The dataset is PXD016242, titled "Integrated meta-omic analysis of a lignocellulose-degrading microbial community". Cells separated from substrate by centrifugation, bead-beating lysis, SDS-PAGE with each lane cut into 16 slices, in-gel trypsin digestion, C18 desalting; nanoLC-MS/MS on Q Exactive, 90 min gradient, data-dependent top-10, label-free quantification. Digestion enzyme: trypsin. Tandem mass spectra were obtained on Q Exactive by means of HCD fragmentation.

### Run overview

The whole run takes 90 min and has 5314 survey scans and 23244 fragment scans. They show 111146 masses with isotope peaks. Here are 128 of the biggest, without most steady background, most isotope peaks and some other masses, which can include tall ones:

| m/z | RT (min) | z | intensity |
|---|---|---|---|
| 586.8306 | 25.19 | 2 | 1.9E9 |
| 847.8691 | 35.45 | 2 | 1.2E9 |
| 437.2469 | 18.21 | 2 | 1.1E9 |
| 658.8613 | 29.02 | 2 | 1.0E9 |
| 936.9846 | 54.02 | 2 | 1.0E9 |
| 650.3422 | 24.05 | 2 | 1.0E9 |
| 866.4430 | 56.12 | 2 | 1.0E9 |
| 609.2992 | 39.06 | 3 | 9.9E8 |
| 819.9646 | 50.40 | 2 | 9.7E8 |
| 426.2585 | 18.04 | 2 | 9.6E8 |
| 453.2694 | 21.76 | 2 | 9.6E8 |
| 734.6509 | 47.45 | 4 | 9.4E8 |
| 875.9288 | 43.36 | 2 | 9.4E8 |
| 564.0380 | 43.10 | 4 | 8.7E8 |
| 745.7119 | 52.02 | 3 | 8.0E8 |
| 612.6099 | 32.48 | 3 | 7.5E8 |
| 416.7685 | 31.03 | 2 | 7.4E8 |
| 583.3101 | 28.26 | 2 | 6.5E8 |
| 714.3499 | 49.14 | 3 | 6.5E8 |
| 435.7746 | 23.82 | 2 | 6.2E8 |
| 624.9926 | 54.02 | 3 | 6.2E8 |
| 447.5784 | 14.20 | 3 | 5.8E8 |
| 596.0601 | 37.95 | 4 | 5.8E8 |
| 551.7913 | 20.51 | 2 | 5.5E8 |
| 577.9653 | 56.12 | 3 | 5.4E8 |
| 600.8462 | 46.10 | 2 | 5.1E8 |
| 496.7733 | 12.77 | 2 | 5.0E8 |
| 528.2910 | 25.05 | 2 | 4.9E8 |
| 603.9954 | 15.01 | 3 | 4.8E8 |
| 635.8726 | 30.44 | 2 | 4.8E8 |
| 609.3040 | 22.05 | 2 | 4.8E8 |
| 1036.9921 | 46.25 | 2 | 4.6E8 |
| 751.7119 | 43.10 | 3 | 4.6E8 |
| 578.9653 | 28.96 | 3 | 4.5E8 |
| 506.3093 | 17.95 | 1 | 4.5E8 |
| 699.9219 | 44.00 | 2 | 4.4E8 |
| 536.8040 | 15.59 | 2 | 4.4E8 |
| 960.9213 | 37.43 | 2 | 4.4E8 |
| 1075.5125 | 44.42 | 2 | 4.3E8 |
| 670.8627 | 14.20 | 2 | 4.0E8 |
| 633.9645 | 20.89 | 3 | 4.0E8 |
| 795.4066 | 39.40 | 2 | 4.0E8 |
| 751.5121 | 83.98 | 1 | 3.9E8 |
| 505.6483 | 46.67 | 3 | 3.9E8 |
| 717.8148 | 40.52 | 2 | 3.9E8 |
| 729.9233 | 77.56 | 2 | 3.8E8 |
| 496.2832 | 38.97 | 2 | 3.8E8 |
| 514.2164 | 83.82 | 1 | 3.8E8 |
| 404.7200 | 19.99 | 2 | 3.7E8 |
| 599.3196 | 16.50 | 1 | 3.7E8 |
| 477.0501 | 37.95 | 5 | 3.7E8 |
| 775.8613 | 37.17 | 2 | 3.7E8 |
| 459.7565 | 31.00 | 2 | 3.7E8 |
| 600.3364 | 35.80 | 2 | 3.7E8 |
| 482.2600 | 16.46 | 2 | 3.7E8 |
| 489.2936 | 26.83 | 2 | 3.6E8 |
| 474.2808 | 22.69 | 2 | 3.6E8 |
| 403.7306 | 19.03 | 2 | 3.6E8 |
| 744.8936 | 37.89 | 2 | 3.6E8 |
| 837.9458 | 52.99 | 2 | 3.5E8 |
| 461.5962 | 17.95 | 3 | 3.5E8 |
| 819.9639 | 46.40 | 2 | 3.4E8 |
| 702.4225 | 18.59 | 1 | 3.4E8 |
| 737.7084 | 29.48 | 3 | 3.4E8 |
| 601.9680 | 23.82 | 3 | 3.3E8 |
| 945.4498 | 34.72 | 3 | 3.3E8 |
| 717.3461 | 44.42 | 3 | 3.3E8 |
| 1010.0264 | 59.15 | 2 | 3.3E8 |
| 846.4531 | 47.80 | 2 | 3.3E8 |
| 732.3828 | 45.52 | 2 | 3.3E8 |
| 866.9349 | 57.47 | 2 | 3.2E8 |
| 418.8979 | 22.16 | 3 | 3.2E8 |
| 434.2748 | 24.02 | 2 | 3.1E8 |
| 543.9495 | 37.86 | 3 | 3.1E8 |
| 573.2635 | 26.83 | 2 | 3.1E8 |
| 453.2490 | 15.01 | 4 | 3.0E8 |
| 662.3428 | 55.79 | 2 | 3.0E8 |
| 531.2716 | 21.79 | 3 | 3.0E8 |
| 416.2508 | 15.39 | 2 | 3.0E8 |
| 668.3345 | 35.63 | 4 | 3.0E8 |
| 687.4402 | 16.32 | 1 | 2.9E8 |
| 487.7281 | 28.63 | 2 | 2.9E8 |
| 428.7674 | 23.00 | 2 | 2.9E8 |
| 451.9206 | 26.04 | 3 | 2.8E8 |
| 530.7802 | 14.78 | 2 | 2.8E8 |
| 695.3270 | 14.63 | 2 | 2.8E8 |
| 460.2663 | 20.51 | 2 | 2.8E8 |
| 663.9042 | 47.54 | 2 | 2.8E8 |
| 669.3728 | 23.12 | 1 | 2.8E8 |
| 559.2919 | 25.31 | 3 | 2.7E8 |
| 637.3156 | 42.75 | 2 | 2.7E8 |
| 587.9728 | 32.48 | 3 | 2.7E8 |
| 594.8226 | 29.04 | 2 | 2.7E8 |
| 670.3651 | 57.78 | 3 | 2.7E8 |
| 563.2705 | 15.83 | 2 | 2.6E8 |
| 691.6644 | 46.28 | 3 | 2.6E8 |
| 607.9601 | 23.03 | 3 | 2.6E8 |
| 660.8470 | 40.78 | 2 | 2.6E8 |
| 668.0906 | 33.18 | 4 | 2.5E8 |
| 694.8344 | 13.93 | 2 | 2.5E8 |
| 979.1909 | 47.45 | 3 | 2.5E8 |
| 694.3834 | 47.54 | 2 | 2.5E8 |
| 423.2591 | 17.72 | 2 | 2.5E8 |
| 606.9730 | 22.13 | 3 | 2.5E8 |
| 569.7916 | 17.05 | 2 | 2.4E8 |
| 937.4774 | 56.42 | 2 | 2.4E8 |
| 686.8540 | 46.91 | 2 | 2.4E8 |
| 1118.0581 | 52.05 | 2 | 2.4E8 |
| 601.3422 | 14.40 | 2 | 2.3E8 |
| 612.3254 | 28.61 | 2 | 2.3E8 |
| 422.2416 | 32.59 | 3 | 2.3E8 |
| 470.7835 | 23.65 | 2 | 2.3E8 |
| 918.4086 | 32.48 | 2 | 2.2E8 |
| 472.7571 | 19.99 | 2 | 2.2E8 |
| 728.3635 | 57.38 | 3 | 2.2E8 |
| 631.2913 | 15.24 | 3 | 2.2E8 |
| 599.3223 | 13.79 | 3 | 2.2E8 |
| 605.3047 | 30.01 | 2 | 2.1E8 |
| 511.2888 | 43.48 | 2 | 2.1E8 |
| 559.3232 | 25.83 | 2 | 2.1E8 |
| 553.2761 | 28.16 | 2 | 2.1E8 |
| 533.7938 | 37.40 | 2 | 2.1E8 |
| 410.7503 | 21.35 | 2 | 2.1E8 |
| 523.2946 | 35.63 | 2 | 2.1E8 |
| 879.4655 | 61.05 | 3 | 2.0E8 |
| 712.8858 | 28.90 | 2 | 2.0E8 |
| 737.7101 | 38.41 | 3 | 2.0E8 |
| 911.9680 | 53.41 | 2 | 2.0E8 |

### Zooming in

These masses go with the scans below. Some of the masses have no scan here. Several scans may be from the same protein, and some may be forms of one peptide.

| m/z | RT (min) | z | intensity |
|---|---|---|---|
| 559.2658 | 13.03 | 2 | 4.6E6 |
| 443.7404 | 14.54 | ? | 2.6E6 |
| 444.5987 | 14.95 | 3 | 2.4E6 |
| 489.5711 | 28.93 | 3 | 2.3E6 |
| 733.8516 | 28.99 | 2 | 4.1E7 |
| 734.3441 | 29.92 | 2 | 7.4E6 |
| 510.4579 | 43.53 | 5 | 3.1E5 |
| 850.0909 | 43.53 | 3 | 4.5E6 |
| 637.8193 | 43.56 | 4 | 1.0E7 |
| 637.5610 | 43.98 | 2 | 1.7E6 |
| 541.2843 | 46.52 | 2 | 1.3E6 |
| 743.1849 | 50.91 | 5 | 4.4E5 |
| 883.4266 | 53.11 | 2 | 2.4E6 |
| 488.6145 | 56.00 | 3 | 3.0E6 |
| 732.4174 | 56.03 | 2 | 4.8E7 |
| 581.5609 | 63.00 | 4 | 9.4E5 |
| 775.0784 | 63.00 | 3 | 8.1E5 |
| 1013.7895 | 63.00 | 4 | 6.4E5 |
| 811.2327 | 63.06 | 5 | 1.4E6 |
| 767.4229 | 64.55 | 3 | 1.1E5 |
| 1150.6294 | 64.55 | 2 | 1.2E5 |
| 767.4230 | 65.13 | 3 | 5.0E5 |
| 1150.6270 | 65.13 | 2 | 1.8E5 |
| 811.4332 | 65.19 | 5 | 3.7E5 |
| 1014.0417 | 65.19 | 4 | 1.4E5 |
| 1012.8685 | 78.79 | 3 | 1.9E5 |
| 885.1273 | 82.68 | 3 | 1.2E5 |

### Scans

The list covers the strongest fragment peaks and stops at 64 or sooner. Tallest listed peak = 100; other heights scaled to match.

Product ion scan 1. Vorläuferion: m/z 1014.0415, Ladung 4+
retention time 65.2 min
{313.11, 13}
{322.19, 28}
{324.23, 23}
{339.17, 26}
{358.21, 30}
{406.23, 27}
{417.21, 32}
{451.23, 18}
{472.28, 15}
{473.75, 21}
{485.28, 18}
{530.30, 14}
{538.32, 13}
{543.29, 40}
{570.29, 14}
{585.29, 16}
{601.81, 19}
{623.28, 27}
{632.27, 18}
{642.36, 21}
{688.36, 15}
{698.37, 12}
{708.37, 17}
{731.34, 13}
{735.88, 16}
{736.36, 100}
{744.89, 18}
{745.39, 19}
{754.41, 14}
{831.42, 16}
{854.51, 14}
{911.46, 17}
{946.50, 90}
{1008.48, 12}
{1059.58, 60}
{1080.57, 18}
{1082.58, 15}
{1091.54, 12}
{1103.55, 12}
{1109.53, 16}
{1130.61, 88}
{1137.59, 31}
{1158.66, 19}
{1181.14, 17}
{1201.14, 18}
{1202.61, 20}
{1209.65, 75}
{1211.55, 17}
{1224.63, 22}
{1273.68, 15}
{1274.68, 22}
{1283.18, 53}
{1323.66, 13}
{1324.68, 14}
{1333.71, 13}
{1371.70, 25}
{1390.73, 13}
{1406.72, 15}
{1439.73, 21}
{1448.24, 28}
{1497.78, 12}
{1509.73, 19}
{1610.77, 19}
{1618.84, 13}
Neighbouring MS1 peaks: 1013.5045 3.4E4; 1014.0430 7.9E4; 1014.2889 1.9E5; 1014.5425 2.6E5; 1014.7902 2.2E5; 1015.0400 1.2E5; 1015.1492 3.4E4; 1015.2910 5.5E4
Sequence: IAHEN[Deamidated]GIPLIVDNTFGTPYLIRPFEFGADIVVHSATK
Estimated confidence: high
Protein: O-acetylhomoserine/O-acetylserine sulfhydrylase (Cthe_1842, A3DGI4, Acetivibrio thermocellus)
Assignments:
322.19 → b3
324.23 → int(IPL)
406.23 → y4
417.21 → b8^2
451.23 → b4
473.75 → b9^2
530.30 → b10^2
538.32 → int(PLIVD)
543.29 → y5
623.28 → b6
642.36 → y6
708.37 → a7
735.88 → b14-H2O^2
736.36 → b7
744.89 → b14^2
745.39 → b14^2 isotope
854.51 → y8
946.50 → b9
1059.58 → b10
1080.57 → y11-NH3
1130.61 → y20^2
1158.66 → b11
1181.14 → y21^2
1209.65 → y22^2
1273.68 → b12
1274.68 → y23-NH3^2
1283.18 → y23^2
1333.71 → y24^2
1390.73 → y25^2
1439.73 → y26-NH3^2
1448.24 → y26^2
1497.78 → y27^2

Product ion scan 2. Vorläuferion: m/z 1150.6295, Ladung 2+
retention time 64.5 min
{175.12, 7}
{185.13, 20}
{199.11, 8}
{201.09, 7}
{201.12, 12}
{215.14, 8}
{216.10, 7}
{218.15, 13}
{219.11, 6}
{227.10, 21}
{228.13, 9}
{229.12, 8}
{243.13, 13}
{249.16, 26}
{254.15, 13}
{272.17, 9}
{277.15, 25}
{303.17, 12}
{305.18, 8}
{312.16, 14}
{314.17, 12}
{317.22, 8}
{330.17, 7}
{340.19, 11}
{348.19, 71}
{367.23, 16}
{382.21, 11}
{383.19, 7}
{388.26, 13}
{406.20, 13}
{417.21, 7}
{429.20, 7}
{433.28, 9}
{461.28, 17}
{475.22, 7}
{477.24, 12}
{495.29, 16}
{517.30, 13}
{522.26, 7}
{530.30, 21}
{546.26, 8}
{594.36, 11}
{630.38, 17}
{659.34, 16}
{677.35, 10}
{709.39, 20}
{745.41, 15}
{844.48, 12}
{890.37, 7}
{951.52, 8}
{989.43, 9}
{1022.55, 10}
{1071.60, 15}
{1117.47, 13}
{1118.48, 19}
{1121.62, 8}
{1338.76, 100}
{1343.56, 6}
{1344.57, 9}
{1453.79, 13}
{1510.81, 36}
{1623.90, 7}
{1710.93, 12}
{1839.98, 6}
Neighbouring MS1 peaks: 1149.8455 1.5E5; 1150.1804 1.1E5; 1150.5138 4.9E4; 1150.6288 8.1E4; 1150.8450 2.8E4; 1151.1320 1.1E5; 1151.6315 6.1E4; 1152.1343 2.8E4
Sequence: ALYIESLGN[Deamidated]PGINIVDIEAVAK
Estimated confidence: very high
Protein: O-acetylhomoserine/O-acetylserine sulfhydrylase (Cthe_1842, A3DGI4, Acetivibrio thermocellus)
Assignments:
185.13 → b2
201.09 → int(EA)
201.12 → y2-NH3
215.14 → int(IE-CO)
218.15 → y2
228.13 → int(IN)
229.12 → int(DI)
243.13 → int(IE)
249.16 → int(LY-CO)
277.15 → int(LY)
312.16 → int(IES-H2O)
314.17 → int(IEA)
317.22 → y3
330.17 → int(IES)
348.19 → b3
382.21 → int(PGIN)
388.26 → y4
406.20 → int(YIE)
429.20 → int(DIEA)
433.28 → a4
461.28 → b4
495.29 → int(PGINI)
517.30 → y5
594.36 → int(PGINIV)
630.38 → y6
659.34 → b6-H2O
677.35 → b6
745.41 → y7
844.48 → y8
1071.60 → y10
1338.76 → y13
1453.79 → y14
1510.81 → y15
1623.90 → y16
1710.93 → y17
1839.98 → y18

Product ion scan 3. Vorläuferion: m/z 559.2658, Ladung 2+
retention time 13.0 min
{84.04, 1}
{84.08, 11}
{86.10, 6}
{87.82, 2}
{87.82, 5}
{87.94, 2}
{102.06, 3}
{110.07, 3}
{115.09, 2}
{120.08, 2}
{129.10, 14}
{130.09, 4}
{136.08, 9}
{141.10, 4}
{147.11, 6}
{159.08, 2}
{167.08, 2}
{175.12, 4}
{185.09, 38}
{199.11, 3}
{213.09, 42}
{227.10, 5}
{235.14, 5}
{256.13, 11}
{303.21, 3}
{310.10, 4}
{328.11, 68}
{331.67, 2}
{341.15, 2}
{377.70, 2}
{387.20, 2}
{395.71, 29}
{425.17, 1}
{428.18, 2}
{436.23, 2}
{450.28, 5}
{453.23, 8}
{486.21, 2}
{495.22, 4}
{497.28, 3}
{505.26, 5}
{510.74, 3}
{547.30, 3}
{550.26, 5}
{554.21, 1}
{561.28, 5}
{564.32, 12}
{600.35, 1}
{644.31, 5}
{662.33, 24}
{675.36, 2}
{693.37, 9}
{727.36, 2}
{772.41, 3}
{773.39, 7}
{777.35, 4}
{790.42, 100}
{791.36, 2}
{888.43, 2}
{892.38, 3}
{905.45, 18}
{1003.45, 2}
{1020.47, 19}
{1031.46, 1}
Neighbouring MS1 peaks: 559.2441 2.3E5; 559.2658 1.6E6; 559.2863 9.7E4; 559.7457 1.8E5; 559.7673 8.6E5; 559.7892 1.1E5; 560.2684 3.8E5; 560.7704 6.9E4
Sequence: PDDPENFRK
Estimated confidence: very high
Protein: O-acetylhomoserine/O-acetylserine sulfhydrylase (Cthe_1842, A3DGI4, Acetivibrio thermocellus)
Assignments:
84.04 → immonium E-H2O
84.08 → immonium K-NH3
102.06 → immonium E
120.08 → immonium F
129.10 → y1-H2O
130.09 → y1-NH3
147.11 → y1
185.09 → a2
199.11 → int(PE-CO)
213.09 → b2
227.10 → int(PE)
303.21 → y2
310.10 → b3-H2O
328.11 → b3
341.15 → int(PEN)
387.20 → y6-NH3^2
395.71 → y6^2
425.17 → b4
450.28 → y3
453.23 → y7^2
486.21 → b8^2
510.74 → y8^2
547.30 → y4-NH3
550.26 → prec-H2O^2
554.21 → b5
564.32 → y4
644.31 → int(PENFR)
675.36 → y5-H2O
693.37 → y5
772.41 → y6-H2O
773.39 → y6-NH3
790.42 → y6
888.43 → y7-NH3
905.45 → y7
1003.45 → y8-NH3
1020.47 → y8

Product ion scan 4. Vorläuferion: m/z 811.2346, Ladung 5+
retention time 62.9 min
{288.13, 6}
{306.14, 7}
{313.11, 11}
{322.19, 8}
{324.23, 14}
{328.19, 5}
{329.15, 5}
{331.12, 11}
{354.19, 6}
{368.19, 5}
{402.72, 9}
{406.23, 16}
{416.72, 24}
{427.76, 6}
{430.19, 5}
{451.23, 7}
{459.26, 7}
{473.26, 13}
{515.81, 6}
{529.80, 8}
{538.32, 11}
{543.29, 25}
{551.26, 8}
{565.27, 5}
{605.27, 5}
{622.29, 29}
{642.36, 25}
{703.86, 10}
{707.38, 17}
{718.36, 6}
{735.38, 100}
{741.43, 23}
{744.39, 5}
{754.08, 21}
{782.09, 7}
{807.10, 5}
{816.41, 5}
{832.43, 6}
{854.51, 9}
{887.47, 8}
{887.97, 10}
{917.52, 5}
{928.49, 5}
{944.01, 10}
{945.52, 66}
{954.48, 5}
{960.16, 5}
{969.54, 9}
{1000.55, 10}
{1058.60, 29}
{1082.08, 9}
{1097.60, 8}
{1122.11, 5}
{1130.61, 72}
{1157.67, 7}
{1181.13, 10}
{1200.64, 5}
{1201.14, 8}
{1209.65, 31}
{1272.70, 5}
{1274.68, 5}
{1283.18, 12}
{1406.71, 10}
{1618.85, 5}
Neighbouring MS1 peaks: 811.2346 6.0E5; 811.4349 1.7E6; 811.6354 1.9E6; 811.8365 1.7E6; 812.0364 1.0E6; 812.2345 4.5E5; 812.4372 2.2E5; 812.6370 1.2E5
Relative to scan 1, the neutral mass is about 1.00 Da lighter. Shared peaks include that scan's y4, y5, y6, y8, y20^2, y21^2, y22^2 and y23^2. Moved by the same mass, divided by the ion's charge: that scan's b7 to 735.38, b8^2 to 416.72, b9 to 945.52, b9^2 to 473.26, b10 to 1058.60.
Sequence: IAHENGIPLIVDNTFGTPYLIRPFEFGADIVVHSATK
Estimated confidence: very high
Protein: O-acetylhomoserine/O-acetylserine sulfhydrylase (Cthe_1842, A3DGI4, Acetivibrio thermocellus)
Assignments:
288.13 → int(TFG-H2O)
306.14 → int(TFG)
313.11 → int(DNT-H2O)
322.19 → b3
324.23 → int(IPL)
328.19 → int(IVD)
329.15 → int(VDN)
331.12 → int(DNT)
368.19 → b7^2
406.23 → y4
416.72 → b8^2
427.76 → y8^2
430.19 → int(VDNT)
451.23 → b4
473.26 → b9^2
529.80 → b10^2
538.32 → int(PLIVD)
543.29 → y5
565.27 → b5
605.27 → b6-NH3
622.29 → b6
642.36 → y6
707.38 → a7
718.36 → b7-NH3
735.38 → b7
741.43 → y7
744.39 → b14^2
754.08 → y20^3
832.43 → b8
854.51 → y8
887.47 → y16^2
887.97 → y16^2 isotope
917.52 → a9
928.49 → b9-NH3
944.01 → y17^2
945.52 → b9
969.54 → y9
1000.55 → y18^2
1058.60 → b10
1082.08 → y19^2
1097.60 → y11
1130.61 → y20^2
1157.67 → b11
1181.13 → y21^2
1200.64 → y22-H2O^2
1201.14 → y22-NH3^2
1209.65 → y22^2
1272.70 → b12
1283.18 → y23^2

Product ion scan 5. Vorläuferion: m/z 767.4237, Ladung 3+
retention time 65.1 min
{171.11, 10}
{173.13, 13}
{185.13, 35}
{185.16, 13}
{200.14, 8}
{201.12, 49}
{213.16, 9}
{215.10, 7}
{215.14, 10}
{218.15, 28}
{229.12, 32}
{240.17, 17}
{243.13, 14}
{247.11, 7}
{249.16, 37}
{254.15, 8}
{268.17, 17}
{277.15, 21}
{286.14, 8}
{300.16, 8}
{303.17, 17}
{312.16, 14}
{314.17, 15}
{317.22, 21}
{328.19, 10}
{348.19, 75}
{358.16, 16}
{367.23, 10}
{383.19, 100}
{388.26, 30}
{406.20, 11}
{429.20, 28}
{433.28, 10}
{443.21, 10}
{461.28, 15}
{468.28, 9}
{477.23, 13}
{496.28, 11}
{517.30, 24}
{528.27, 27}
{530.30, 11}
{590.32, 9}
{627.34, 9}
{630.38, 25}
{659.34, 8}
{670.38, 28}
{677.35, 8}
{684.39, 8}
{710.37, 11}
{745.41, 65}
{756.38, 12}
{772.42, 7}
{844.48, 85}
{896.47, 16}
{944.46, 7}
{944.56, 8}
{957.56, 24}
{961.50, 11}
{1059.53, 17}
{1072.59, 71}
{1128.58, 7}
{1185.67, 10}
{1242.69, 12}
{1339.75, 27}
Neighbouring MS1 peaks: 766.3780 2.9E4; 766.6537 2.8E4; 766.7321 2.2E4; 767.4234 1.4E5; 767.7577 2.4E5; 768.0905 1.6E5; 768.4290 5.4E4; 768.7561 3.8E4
Same neutral mass as scan 2, at another charge. A modification may sit on another residue here, which would move the fragments between the two sites. Shared peaks include scan 2's b6, y2, y3, y4, y5, y6, y7 and y8.
Sequence: ALYIESLGNPGIN[Deamidated]IVDIEAVAK
Estimated confidence: very high
Protein: O-acetylhomoserine/O-acetylserine sulfhydrylase (Cthe_1842, A3DGI4, Acetivibrio thermocellus)
Assignments:
171.11 → int(LG)
185.13 → b2
185.16 → int(IV-CO)
200.14 → y2-H2O
201.12 → y2-NH3
213.16 → int(IV)
215.10 → int(VD)
215.14 → int(IE-CO)
218.15 → y2
229.12 → int(IN[Deamidated])
243.13 → int(IE)
249.16 → int(LY-CO)
268.17 → int(PGI)
277.15 → int(LY)
286.14 → int(GIN[Deamidated])
300.16 → int(EAV)
314.17 → int(IEA)
317.22 → y3
328.19 → int(N[Deamidated]IV)
348.19 → b3
358.16 → int(DIE)
383.19 → int(PGIN[Deamidated])
388.26 → y4
406.20 → int(YIE)
429.20 → int(DIEA)
433.28 → a4
443.21 → int(N[Deamidated]IVD)
461.28 → b4
496.28 → int(PGIN[Deamidated]I)
517.30 → y5
590.32 → b5
630.38 → y6
659.34 → b6-H2O
670.38 → y13^2
677.35 → b6
745.41 → y7
772.42 → b7-H2O
844.48 → y8
944.46 → b9-NH3
957.56 → y9
961.50 → b9
1072.59 → y10
1185.67 → y11
1242.69 → y12
1339.75 → y13

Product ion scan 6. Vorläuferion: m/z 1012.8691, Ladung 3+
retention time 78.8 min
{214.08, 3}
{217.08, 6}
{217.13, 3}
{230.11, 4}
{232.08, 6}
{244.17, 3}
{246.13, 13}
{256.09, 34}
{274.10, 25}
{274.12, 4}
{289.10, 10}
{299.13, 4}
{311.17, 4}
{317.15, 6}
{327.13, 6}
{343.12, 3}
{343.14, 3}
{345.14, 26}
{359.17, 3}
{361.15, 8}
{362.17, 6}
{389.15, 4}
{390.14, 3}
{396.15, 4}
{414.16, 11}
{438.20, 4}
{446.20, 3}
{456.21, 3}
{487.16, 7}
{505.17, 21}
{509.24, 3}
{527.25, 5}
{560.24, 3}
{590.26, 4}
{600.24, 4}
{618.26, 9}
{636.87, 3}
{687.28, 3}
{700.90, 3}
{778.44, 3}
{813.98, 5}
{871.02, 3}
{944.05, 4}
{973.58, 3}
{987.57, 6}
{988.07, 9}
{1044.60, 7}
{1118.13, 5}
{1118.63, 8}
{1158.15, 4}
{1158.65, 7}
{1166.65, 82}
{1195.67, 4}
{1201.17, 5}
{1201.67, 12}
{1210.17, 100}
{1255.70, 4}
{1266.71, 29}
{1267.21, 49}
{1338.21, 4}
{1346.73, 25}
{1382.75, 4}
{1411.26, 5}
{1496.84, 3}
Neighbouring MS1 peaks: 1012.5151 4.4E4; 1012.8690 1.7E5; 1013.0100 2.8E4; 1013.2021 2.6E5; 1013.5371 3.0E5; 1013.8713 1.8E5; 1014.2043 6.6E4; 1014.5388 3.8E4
Sequence: DTGAC[Carbamidomethyl]ISPFNSFLLLQGLETLSLRVER
Estimated confidence: very high
Protein: O-acetylhomoserine/O-acetylserine sulfhydrylase (Cthe_1842, A3DGI4, Acetivibrio thermocellus)
Assignments:
217.08 → b2
230.11 → int(TGA)
232.08 → int(AC[Carbamidomethyl])
246.13 → int(C[Carbamidomethyl]I-CO)
256.09 → b3-H2O
274.10 → b3
274.12 → int(C[Carbamidomethyl]I)
289.10 → int(GAC[Carbamidomethyl])
317.15 → a4
327.13 → b4-H2O
343.14 → int(C[Carbamidomethyl]IS-H2O)
345.14 → b4
359.17 → int(PFN)
361.15 → int(C[Carbamidomethyl]IS)
390.14 → int(TGAC[Carbamidomethyl])
446.20 → int(SPFN)
487.16 → b5-H2O
505.17 → b5
590.26 → a6
600.24 → b6-H2O
618.26 → b6
636.87 → y11^2
687.28 → b7-H2O
700.90 → y12^2
813.98 → y14^2
944.05 → y16^2
973.58 → y8
987.57 → y17^2
988.07 → y17^2 isotope
1044.60 → y18^2
1118.13 → y19^2
1118.63 → y19^2 isotope
1158.15 → y20-NH3^2
1158.65 → y20-NH3^2 isotope
1166.65 → y20^2
1201.17 → y21-H2O^2
1201.67 → y21-NH3^2
1210.17 → y21^2
1255.70 → y11-NH3
1266.71 → y22^2
1267.21 → y22^2 isotope
1338.21 → y23-NH3^2
1346.73 → y23^2
1496.84 → y13-NH3

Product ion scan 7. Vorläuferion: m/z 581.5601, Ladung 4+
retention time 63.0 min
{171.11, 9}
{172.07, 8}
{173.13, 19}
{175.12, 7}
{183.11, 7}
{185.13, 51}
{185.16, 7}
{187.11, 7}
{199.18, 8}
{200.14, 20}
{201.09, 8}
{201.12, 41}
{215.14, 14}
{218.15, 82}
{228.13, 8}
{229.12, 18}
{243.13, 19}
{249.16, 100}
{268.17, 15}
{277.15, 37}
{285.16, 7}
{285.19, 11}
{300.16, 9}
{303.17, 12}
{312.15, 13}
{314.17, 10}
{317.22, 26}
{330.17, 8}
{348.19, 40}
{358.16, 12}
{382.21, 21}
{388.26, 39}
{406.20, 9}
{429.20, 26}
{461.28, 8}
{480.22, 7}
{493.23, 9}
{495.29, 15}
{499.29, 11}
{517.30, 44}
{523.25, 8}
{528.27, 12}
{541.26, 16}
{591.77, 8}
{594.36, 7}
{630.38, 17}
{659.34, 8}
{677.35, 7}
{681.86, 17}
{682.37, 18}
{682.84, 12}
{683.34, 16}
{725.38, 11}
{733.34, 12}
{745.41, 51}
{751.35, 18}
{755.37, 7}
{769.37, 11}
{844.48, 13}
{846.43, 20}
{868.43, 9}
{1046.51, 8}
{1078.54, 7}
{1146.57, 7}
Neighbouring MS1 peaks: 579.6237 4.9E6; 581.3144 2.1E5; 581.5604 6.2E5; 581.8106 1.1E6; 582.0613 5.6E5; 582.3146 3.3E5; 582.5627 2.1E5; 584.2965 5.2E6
Compared with scan 5, this peptide measures about 22.96 Da heavier. Shared peaks include that scan's b3, b4, b6, y2, y3, y4, y5 and y6. Shifted by that mass, divided by the ion's charge: scan 5's y13^2 to 681.86.
Sequence: ALYIESLGNPGINIVDIEAVAK with an aluminium ion in place of three protons (+23.958 Da); the site is not settled
Estimated confidence: high
Protein: O-acetylhomoserine/O-acetylserine sulfhydrylase (Cthe_1842, A3DGI4, Acetivibrio thermocellus)
Assignments:
185.13 → b2
200.14 → y2-H2O
201.12 → y2-NH3
218.15 → y2
268.17 → int(PGI)
285.16 → int(LGN)
300.16 → int(EAV)
312.15 → int(IES-H2O)
314.17 → int(IEA)
317.22 → y3
330.17 → int(IES)
348.19 → b3
382.21 → int(LGNP)
388.26 → y4
406.20 → int(YIE)
461.28 → b4
493.23 → int(YIES)
495.29 → int(PGINI)
499.29 → y5-H2O
517.30 → y5
594.36 → int(PGINIV)
630.38 → y6
659.34 → b6-H2O
677.35 → b6
681.86 → y13^2
682.37 → y13^2 isotope
751.35 → y7-H2O
769.37 → y7
868.43 → y8
1078.54 → y10-NH3

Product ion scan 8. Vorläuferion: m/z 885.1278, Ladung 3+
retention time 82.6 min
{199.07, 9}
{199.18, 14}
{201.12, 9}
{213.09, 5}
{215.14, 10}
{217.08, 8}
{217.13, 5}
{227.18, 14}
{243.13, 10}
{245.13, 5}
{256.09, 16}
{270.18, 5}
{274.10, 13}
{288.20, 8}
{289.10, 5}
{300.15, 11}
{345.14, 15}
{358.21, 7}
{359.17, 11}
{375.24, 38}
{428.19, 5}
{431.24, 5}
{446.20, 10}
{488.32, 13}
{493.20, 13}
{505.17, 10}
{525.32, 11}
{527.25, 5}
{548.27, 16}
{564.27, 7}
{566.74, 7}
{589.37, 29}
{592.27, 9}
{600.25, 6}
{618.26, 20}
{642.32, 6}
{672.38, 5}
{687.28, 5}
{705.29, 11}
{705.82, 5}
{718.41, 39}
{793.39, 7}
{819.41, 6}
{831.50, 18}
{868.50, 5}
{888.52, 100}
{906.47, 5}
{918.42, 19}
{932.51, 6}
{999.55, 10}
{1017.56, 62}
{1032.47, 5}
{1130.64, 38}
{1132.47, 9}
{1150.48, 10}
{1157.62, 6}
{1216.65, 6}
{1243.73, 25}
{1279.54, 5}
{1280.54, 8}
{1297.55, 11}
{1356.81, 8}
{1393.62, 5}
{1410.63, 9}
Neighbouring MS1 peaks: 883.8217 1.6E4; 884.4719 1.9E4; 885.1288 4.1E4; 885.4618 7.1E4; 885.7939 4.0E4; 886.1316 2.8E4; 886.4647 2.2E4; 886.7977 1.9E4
Against scan 6, the neutral mass is about 383.22 Da lighter. Recurring here: scan 6's b2, b3, b4, b5 and b6.
Sequence: DTGAC[Carbamidomethyl]ISPFNSFLLLQ[Deamidated]GLETLSLR
Estimated confidence: very high
Protein: O-acetylhomoserine/O-acetylserine sulfhydrylase (Cthe_1842, A3DGI4, Acetivibrio thermocellus)
Assignments:
199.07 → b2-H2O
199.18 → int(LL-CO)
201.12 → int(IS)
215.14 → int(TL)
217.08 → b2
217.13 → int(PF-CO)
227.18 → int(LL)
243.13 → int(LQ[Deamidated])
245.13 → int(PF)
256.09 → b3-H2O
274.10 → b3
288.20 → y2
289.10 → int(GAC[Carbamidomethyl])
300.15 → int(LQ[Deamidated]G)
345.14 → b4
358.21 → y3-NH3
359.17 → int(PFN)
375.24 → y3
446.20 → int(SPFN)
488.32 → y4
505.17 → b5
589.37 → y5
600.25 → b6-H2O
618.26 → b6
687.28 → b7-H2O
705.29 → b7
718.41 → y6
831.50 → y7
888.52 → y8
999.55 → y9-H2O
1017.56 → y9
1130.64 → y10
1132.47 → b11-H2O
1150.48 → b11
1243.73 → y11
1279.54 → b12-H2O
1297.55 → b12
1356.81 → y12
1393.62 → b13-NH3
1410.63 → b13

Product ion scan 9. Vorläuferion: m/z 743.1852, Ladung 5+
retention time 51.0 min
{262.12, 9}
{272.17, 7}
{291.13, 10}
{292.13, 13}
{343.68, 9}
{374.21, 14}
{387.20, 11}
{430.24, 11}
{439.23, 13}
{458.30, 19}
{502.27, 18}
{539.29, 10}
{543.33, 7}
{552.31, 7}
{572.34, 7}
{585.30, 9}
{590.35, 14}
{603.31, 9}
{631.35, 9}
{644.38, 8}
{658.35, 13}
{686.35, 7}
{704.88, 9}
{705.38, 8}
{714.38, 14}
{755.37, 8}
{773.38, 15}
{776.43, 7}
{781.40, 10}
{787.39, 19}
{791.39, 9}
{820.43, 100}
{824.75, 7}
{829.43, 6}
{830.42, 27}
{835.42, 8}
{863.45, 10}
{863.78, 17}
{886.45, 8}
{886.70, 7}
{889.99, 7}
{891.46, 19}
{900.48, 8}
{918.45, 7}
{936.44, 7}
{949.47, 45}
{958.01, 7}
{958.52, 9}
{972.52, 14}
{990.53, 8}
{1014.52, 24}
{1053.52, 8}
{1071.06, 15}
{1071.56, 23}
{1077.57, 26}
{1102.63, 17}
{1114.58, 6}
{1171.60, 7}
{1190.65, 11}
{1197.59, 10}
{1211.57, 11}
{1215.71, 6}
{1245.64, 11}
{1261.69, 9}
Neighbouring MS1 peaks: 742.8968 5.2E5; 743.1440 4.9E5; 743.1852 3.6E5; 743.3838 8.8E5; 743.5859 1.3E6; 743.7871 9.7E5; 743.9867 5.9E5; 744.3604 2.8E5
Sequence: AVPIYQTTSYVFNSPEHAANLFALKEPGNIYTR
Estimated confidence: high
Protein: O-acetylhomoserine/O-acetylserine sulfhydrylase (Cthe_1842, A3DGI4, Acetivibrio thermocellus)
Assignments:
262.12 → int(FN)
292.13 → int(YQ)
374.21 → int(PIY)
439.23 → y3
502.27 → int(PIYQ)
539.29 → y9^2
552.31 → y4
603.31 → int(PIYQT)
631.35 → y11^2
704.88 → y12^2
705.38 → y6-H2O
714.38 → y19^3
781.40 → y21^3
820.43 → y7
830.42 → y22^3
863.45 → y23^3
863.78 → y23^3 isotope
949.47 → y8
958.01 → y17^2
958.52 → y17^2 isotope
1071.06 → y19^2
1071.56 → y19^2 isotope
1077.57 → y9
1114.58 → y20^2
1171.60 → y21^2
1190.65 → y10
1261.69 → y11

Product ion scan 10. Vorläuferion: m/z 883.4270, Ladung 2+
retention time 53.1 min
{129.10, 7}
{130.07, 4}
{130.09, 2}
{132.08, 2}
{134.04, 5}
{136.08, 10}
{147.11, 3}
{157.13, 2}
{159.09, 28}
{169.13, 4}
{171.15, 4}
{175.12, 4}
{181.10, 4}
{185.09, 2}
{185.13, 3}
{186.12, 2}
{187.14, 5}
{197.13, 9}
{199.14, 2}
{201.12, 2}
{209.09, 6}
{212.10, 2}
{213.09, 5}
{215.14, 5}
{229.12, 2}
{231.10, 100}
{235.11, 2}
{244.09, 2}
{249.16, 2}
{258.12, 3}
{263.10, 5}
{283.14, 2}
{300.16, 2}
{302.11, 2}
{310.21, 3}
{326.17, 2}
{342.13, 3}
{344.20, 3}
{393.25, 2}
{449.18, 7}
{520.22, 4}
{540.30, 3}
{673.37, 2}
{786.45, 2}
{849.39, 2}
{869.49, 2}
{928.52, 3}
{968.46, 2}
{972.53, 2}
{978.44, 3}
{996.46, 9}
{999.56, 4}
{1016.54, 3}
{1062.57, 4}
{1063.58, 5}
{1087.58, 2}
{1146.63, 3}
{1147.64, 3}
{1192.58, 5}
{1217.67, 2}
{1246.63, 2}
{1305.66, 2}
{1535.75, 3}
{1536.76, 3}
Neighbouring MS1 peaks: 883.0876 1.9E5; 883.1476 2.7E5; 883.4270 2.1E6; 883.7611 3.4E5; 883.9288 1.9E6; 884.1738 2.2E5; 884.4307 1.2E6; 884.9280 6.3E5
Sequence: FDWAGSGKFPVLTEPD
Estimated confidence: very high
Protein: O-acetylhomoserine/O-acetylserine sulfhydrylase (Cthe_1842, A3DGI4, Acetivibrio thermocellus)
Assignments:
134.04 → y1
159.09 → immonium W
169.13 → int(PV-CO)
186.12 → int(GK)
187.14 → int(LT-CO)
197.13 → int(PV)
213.09 → y2-H2O
215.14 → int(LT)
231.10 → y2
235.11 → a2
258.12 → int(WA)
263.10 → b2
302.11 → int(DW)
310.21 → int(PVL)
342.13 → y3-H2O
344.20 → int(FPV)
449.18 → b3
520.22 → b4
540.30 → int(PVLTE)
849.39 → b8
968.46 → a9
978.44 → b9-H2O
996.46 → b9
1192.58 → b11
1246.63 → y12
1305.66 → b12
1535.75 → b14
1536.76 → b14 isotope

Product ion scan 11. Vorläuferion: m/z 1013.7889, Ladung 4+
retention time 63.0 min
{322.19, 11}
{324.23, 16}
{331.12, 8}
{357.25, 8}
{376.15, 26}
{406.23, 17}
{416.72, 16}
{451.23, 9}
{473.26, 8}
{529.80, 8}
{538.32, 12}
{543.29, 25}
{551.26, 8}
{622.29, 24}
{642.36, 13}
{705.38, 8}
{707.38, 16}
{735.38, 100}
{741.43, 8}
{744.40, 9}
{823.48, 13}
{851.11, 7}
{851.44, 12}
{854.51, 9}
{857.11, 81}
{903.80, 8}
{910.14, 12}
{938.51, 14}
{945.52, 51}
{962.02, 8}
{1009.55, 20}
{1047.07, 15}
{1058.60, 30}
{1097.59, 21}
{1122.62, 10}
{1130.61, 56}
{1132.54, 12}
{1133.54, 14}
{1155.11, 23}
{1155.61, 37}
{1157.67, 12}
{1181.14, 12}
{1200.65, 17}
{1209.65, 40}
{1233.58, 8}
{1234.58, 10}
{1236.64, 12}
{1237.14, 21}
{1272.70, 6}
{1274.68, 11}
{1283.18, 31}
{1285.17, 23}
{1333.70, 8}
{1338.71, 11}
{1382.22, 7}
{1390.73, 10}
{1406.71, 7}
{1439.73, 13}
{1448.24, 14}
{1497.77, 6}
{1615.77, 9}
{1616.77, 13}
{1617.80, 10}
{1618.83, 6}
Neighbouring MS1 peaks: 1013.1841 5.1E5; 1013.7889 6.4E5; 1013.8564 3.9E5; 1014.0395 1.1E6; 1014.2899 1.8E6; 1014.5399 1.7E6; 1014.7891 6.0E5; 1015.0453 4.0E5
The same neutral mass as scan 4, in a different charge state and at about the same time. Recurring here: scan 4's y6, y7, y8, y11, y20^2, y21^2, y22^2 and y23^2.
Sequence: IAHENGIPLIVDNTFGTPYLIRPFEFGADIVVHSATK
Estimated confidence: very high
Protein: O-acetylhomoserine/O-acetylserine sulfhydrylase (Cthe_1842, A3DGI4, Acetivibrio thermocellus)
Assignments:
322.19 → b3
324.23 → int(IPL)
331.12 → int(DNT)
406.23 → y4
416.72 → b8^2
451.23 → b4
473.26 → b9^2
529.80 → b10^2
538.32 → int(PLIVD)
543.29 → y5
622.29 → b6
642.36 → y6
707.38 → a7
735.38 → b7
741.43 → y7
744.40 → b14^2
854.51 → y8
945.52 → b9
1058.60 → b10
1097.59 → y11
1130.61 → y20^2
1157.67 → b11
1181.14 → y21^2
1200.65 → y22-H2O^2
1209.65 → y22^2
1272.70 → b12
1283.18 → y23^2
1333.70 → y24^2
1382.22 → y25-NH3^2
1390.73 → y25^2
1439.73 → y26-NH3^2
1448.24 → y26^2
1497.77 → y27^2

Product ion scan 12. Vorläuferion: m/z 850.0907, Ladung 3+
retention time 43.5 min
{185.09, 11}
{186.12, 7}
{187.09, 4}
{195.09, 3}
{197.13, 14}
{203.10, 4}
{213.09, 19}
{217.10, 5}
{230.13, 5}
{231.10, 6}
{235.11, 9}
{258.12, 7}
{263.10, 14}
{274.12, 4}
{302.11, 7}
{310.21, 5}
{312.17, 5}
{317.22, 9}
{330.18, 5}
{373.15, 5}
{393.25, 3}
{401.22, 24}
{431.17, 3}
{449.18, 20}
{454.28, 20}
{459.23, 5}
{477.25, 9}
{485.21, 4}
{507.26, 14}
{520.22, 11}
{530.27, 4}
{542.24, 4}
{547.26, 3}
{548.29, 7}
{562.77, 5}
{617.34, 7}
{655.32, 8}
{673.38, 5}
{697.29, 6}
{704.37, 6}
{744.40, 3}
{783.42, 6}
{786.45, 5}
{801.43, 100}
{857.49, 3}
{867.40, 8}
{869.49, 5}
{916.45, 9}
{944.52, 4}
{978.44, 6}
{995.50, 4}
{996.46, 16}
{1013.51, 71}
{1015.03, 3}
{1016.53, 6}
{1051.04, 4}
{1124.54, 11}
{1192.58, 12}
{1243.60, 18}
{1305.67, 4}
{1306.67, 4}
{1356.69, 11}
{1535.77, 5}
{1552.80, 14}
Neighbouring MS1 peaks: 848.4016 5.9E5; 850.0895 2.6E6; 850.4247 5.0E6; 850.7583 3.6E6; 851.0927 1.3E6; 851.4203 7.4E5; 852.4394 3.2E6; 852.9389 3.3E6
Compared with scan 10, this peptide measures about 782.41 Da heavier. Recurring here: that scan's b2, b3, b4, b9, b11 and b12. Moved by the same mass: scan 10's y1 to 916.45 (y8 here), y2 to 1013.51 (y9 here).
Sequence: FDWAGSGKFPVLTEPDPSYHGLK
Estimated confidence: very high
Protein: O-acetylhomoserine/O-acetylserine sulfhydrylase (Cthe_1842, A3DGI4, Acetivibrio thermocellus)
Assignments:
185.09 → int(PS)
186.12 → int(GK)
195.09 → int(HG)
197.13 → int(PV)
203.10 → int(TE-CO)
213.09 → int(PD)
230.13 → int(WA-CO)
231.10 → int(TE)
235.11 → a2
258.12 → int(WA)
263.10 → b2
274.12 → int(DW-CO)
302.11 → int(DW)
310.21 → int(PVL)
317.22 → y3
330.18 → int(GSGK)
373.15 → int(DWA)
401.22 → y7^2
431.17 → b3-H2O
449.18 → b3
454.28 → y4
485.21 → int(PSYH)
507.26 → y9^2
520.22 → b4
542.24 → int(PSYHG)
547.26 → b10^2
562.77 → y10-H2O^2
617.34 → y5
655.32 → int(PSYHGL)
697.29 → int(PDPSYH)
704.37 → y6
783.42 → y7-H2O
801.43 → y7
916.45 → y8
978.44 → b9-H2O
995.50 → y9-H2O
996.46 → b9
1013.51 → y9
1015.03 → y19^2
1124.54 → y10-H2O
1192.58 → b11
1243.60 → y11
1305.67 → b12
1306.67 → b12 isotope
1356.69 → y12
1552.80 → y14

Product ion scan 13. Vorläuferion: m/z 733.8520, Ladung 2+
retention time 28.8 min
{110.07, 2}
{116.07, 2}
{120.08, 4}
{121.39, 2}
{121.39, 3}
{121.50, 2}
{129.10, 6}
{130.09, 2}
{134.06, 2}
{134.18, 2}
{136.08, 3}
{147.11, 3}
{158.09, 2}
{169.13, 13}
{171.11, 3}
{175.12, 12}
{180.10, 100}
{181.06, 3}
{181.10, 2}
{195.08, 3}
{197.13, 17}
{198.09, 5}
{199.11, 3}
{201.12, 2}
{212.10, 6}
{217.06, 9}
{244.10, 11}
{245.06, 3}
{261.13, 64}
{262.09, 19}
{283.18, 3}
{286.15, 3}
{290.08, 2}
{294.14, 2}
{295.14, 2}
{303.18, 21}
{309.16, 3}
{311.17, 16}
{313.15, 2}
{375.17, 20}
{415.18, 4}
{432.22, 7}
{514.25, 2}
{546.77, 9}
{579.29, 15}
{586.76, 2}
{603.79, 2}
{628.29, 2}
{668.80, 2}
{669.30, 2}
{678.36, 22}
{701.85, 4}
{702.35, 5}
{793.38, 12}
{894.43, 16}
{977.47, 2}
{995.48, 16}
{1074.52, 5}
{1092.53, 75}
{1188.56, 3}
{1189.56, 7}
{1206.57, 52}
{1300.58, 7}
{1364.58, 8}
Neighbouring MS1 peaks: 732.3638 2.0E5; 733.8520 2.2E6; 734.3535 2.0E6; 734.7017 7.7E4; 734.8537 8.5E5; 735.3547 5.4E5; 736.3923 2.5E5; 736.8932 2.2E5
Sequence: IM[Oxidation]NPTTDVFEQR
Estimated confidence: very high
Protein: O-acetylhomoserine/O-acetylserine sulfhydrylase (Cthe_1842, A3DGI4, Acetivibrio thermocellus)
Assignments:
120.08 → immonium F
158.09 → y1-NH3
171.11 → int(PT-CO)
175.12 → y1
181.10 → int(PT-H2O)
197.13 → b2-CH4SO
199.11 → int(PT)
212.10 → int(NP)
261.13 → b2
262.09 → int(M[Oxidation]N)
286.15 → y2-NH3
295.14 → int(NPT-H2O)
303.18 → y2
311.17 → b3-CH4SO
313.15 → int(NPT)
375.17 → b3
415.18 → int(PTTD)
432.22 → y3
514.25 → int(PTTDV)
546.77 → y9^2
579.29 → y4
603.79 → y10^2
668.80 → y11-NH3^2
669.30 → y11-NH3^2 isotope
678.36 → y5
701.85 → prec-CH4SO^2
702.35 → prec-CH4SO^2 isotope
793.38 → y6
894.43 → y7
977.47 → y8-H2O
995.48 → y8
1074.52 → y9-H2O
1092.53 → y9
1188.56 → y10-H2O
1189.56 → y10-NH3
1206.57 → y10

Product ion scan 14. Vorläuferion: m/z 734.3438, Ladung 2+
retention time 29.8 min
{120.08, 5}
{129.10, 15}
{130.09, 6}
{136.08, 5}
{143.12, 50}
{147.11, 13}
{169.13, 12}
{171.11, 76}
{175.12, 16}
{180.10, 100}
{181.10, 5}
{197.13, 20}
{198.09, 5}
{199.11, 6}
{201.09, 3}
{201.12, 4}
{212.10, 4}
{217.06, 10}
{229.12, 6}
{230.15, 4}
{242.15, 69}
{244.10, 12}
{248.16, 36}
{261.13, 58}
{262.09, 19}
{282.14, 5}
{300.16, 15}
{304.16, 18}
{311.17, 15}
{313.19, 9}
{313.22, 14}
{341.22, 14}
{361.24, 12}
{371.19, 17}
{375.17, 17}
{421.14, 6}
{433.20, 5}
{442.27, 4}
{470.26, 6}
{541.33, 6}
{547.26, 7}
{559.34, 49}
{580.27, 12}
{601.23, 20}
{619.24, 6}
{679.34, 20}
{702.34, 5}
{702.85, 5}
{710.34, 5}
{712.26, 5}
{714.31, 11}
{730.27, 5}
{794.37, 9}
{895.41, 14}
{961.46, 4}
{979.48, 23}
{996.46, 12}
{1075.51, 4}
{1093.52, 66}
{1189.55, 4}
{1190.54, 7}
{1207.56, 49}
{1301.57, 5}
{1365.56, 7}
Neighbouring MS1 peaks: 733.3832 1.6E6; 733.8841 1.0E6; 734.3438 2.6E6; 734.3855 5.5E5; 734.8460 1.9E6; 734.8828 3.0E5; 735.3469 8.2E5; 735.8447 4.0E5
Relative to scan 13, this peptide measures about 0.98 Da heavier. Recurring here: scan 13's b2, b3 and y1. Shifted by that mass: scan 13's y2 to 304.16, y3 to 433.20, y4 to 580.27, y5 to 679.34, y6 to 794.37.
Sequence: IM[Oxidation]NPTTDVFEQ[Deamidated]R
Estimated confidence: very high
Protein: O-acetylhomoserine/O-acetylserine sulfhydrylase (Cthe_1842, A3DGI4, Acetivibrio thermocellus)
Assignments:
120.08 → immonium F
175.12 → y1
197.13 → b2-CH4SO
261.13 → b2
282.14 → int(PTT-H2O)
300.16 → int(PTT)
304.16 → y2
311.17 → b3-CH4SO
375.17 → b3
433.20 → y3
547.26 → y9^2
580.27 → y4
679.34 → y5
702.34 → prec-CH4SO^2
702.85 → prec-CH4SO^2 isotope
794.37 → y6
895.41 → y7
996.46 → y8
1075.51 → y9-H2O
1093.52 → y9
1189.55 → y10-H2O
1190.54 → y10-NH3
1207.56 → y10

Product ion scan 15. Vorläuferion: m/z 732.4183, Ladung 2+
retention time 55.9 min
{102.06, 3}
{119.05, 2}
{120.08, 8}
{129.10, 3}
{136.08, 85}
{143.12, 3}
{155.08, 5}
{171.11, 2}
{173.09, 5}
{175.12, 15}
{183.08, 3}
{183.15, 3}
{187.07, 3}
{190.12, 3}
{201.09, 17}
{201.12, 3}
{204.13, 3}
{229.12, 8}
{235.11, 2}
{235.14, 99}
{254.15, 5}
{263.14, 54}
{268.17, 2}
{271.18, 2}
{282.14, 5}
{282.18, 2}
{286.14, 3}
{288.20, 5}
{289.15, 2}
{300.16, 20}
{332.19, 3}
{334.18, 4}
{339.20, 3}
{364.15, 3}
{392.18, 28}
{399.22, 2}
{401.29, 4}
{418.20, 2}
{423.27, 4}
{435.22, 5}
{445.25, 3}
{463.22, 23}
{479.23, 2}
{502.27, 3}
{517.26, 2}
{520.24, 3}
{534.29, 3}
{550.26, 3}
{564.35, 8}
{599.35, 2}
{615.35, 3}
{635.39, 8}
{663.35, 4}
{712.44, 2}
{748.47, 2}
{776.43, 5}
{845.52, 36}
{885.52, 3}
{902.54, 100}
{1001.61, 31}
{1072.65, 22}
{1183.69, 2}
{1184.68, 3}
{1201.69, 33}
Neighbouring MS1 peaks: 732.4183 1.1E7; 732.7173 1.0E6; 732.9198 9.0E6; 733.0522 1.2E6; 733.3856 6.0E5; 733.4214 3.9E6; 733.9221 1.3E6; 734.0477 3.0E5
Sequence: YVEAVGPLAYIIR
Estimated confidence: very high
Protein: O-acetylhomoserine/O-acetylserine sulfhydrylase (Cthe_1842, A3DGI4, Acetivibrio thermocellus)
Assignments:
102.06 → immonium E
136.08 → immonium Y
143.12 → int(AV-CO)
155.08 → int(GP)
171.11 → int(AV)
173.09 → int(EA-CO)
175.12 → y1
183.08 → int(EA-H2O)
201.09 → int(EA)
201.12 → int(VE-CO)
229.12 → int(VE)
235.11 → int(AY)
235.14 → a2
254.15 → int(VGP)
263.14 → b2
268.17 → int(GPL)
271.18 → y2-NH3
282.14 → int(VEA-H2O)
282.18 → int(PLA)
288.20 → y2
300.16 → int(VEA)
339.20 → int(GPLA)
392.18 → b3
399.22 → int(VEAV)
401.29 → y3
423.27 → y7^2
435.22 → a4
445.25 → int(PLAY)
463.22 → b4
564.35 → y4
635.39 → y5
748.47 → y6
845.52 → y7
885.52 → y8-NH3
902.54 → y8
1001.61 → y9
1072.65 → y10
1183.69 → y11-H2O
1184.68 → y11-H2O isotope
1201.69 → y11

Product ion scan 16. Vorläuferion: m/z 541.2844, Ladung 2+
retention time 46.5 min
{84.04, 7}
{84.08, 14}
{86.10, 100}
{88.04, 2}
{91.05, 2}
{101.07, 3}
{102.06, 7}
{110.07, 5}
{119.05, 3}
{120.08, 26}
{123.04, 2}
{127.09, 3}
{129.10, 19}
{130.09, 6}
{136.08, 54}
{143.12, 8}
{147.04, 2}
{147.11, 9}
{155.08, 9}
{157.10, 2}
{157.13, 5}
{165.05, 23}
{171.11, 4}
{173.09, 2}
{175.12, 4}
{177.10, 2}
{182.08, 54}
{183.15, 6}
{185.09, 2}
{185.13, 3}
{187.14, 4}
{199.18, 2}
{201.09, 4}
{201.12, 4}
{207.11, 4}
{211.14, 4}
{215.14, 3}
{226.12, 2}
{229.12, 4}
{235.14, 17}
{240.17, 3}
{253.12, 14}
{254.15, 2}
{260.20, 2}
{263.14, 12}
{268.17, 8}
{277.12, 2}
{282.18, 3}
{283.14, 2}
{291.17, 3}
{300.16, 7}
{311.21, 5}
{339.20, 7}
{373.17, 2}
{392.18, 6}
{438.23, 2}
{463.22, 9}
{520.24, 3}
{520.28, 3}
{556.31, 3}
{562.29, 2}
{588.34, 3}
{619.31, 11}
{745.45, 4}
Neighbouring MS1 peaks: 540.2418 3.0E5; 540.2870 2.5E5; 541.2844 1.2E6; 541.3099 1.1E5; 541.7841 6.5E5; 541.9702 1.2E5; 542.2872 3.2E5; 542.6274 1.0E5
Against scan 15, the neutral mass is about 382.27 Da lighter. The peaks in common include scan 15's b2, b3 and b4. Moved by the same mass: that scan's y4 to 182.08 (y1 here), y5 to 253.12 (y2 here), y8 to 520.28 (y5 here).
Sequence: YVEAVGPLAY
Estimated confidence: very high
Protein: O-acetylhomoserine/O-acetylserine sulfhydrylase (Cthe_1842, A3DGI4, Acetivibrio thermocellus)
Assignments:
84.04 → immonium E-H2O
86.10 → immonium L/I
102.06 → immonium E
127.09 → int(GP-CO)
129.10 → int(VG-CO)
136.08 → immonium Y
143.12 → int(AV-CO)
155.08 → int(GP)
157.10 → int(VG)
157.13 → int(LA-CO)
171.11 → int(AV)
173.09 → int(EA-CO)
182.08 → y1
183.15 → int(PL-CO)
185.13 → int(LA)
201.09 → int(EA)
201.12 → int(VE-CO)
211.14 → int(PL)
229.12 → int(VE)
235.14 → a2
253.12 → y2
254.15 → int(VGP)
263.14 → b2
268.17 → int(GPL)
282.18 → int(PLA)
300.16 → int(VEA)
339.20 → int(GPLA)
392.18 → b3
463.22 → b4
520.28 → y5
562.29 → b5
619.31 → b6

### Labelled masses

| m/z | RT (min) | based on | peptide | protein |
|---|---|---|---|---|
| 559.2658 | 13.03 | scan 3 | PDDPENFRK | O-acetylhomoserine/O-acetylserine sulfhydrylase (A3DGI4) |
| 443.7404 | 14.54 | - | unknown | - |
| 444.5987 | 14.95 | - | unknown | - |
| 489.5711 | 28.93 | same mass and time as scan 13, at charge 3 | IM[Oxidation]NPTTDVFEQR | O-acetylhomoserine/O-acetylserine sulfhydrylase (A3DGI4) |
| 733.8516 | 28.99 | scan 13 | IM[Oxidation]NPTTDVFEQR | O-acetylhomoserine/O-acetylserine sulfhydrylase (A3DGI4) |
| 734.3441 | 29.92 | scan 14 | IM[Oxidation]NPTTDVFEQ[Deamidated]R | O-acetylhomoserine/O-acetylserine sulfhydrylase (A3DGI4) |
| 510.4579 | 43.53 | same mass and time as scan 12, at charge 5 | FDWAGSGKFPVLTEPDPSYHGLK | O-acetylhomoserine/O-acetylserine sulfhydrylase (A3DGI4) |
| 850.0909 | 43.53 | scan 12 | FDWAGSGKFPVLTEPDPSYHGLK | O-acetylhomoserine/O-acetylserine sulfhydrylase (A3DGI4) |
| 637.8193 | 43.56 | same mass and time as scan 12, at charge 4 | FDWAGSGKFPVLTEPDPSYHGLK | O-acetylhomoserine/O-acetylserine sulfhydrylase (A3DGI4) |
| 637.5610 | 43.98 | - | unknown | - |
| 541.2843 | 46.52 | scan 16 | YVEAVGPLAY | O-acetylhomoserine/O-acetylserine sulfhydrylase (A3DGI4) |
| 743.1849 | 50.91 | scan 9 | AVPIYQTTSYVFNSPEHAANLFALKEPGNIYTR | O-acetylhomoserine/O-acetylserine sulfhydrylase (A3DGI4) |
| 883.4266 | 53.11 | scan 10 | FDWAGSGKFPVLTEPD | O-acetylhomoserine/O-acetylserine sulfhydrylase (A3DGI4) |
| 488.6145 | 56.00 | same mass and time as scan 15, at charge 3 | YVEAVGPLAYIIR | O-acetylhomoserine/O-acetylserine sulfhydrylase (A3DGI4) |
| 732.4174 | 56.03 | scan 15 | YVEAVGPLAYIIR | O-acetylhomoserine/O-acetylserine sulfhydrylase (A3DGI4) |
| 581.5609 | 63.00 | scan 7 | ALYIESLGNPGINIVDIEAVAK and an aluminium ion in place of three protons (+23.958 Da), position not fixed by the fragments | O-acetylhomoserine/O-acetylserine sulfhydrylase (A3DGI4) |
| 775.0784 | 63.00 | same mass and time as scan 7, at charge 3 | ALYIESLGNPGINIVDIEAVAK plus an aluminium ion in place of three protons (+23.958 Da), site not determined | O-acetylhomoserine/O-acetylserine sulfhydrylase (A3DGI4) |
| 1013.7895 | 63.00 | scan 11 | IAHENGIPLIVDNTFGTPYLIRPFEFGADIVVHSATK | O-acetylhomoserine/O-acetylserine sulfhydrylase (A3DGI4) |
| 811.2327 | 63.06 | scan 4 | IAHENGIPLIVDNTFGTPYLIRPFEFGADIVVHSATK | O-acetylhomoserine/O-acetylserine sulfhydrylase (A3DGI4) |
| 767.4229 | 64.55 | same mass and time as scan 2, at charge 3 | ALYIESLGN[Deamidated]PGINIVDIEAVAK | O-acetylhomoserine/O-acetylserine sulfhydrylase (A3DGI4) |
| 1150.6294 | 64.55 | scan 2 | ALYIESLGN[Deamidated]PGINIVDIEAVAK | O-acetylhomoserine/O-acetylserine sulfhydrylase (A3DGI4) |
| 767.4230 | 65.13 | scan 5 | ALYIESLGNPGIN[Deamidated]IVDIEAVAK | O-acetylhomoserine/O-acetylserine sulfhydrylase (A3DGI4) |
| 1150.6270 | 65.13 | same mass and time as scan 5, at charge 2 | ALYIESLGNPGIN[Deamidated]IVDIEAVAK | O-acetylhomoserine/O-acetylserine sulfhydrylase (A3DGI4) |
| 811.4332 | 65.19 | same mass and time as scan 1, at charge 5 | IAHEN[Deamidated]GIPLIVDNTFGTPYLIRPFEFGADIVVHSATK | O-acetylhomoserine/O-acetylserine sulfhydrylase (A3DGI4) |
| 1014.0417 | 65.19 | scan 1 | IAHEN[Deamidated]GIPLIVDNTFGTPYLIRPFEFGADIVVHSATK | O-acetylhomoserine/O-acetylserine sulfhydrylase (A3DGI4) |
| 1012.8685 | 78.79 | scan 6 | DTGAC[Carbamidomethyl]ISPFNSFLLLQGLETLSLRVER | O-acetylhomoserine/O-acetylserine sulfhydrylase (A3DGI4) |
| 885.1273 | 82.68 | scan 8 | DTGAC[Carbamidomethyl]ISPFNSFLLLQ[Deamidated]GLETLSLR | O-acetylhomoserine/O-acetylserine sulfhydrylase (A3DGI4) |

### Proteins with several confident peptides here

- Scans 1, 2, 3, 4, 5, 6, 7, 8, 9, 10, 11, 12, 13, 14, 15 and 16: 11 peptides of O-acetylhomoserine/O-acetylserine sulfhydrylase (Cthe_1842, A3DGI4, Acetivibrio thermocellus). These scans cover residues 27-71, 135-143, 151-209, 228-263 and 271-297 of its 430 residues.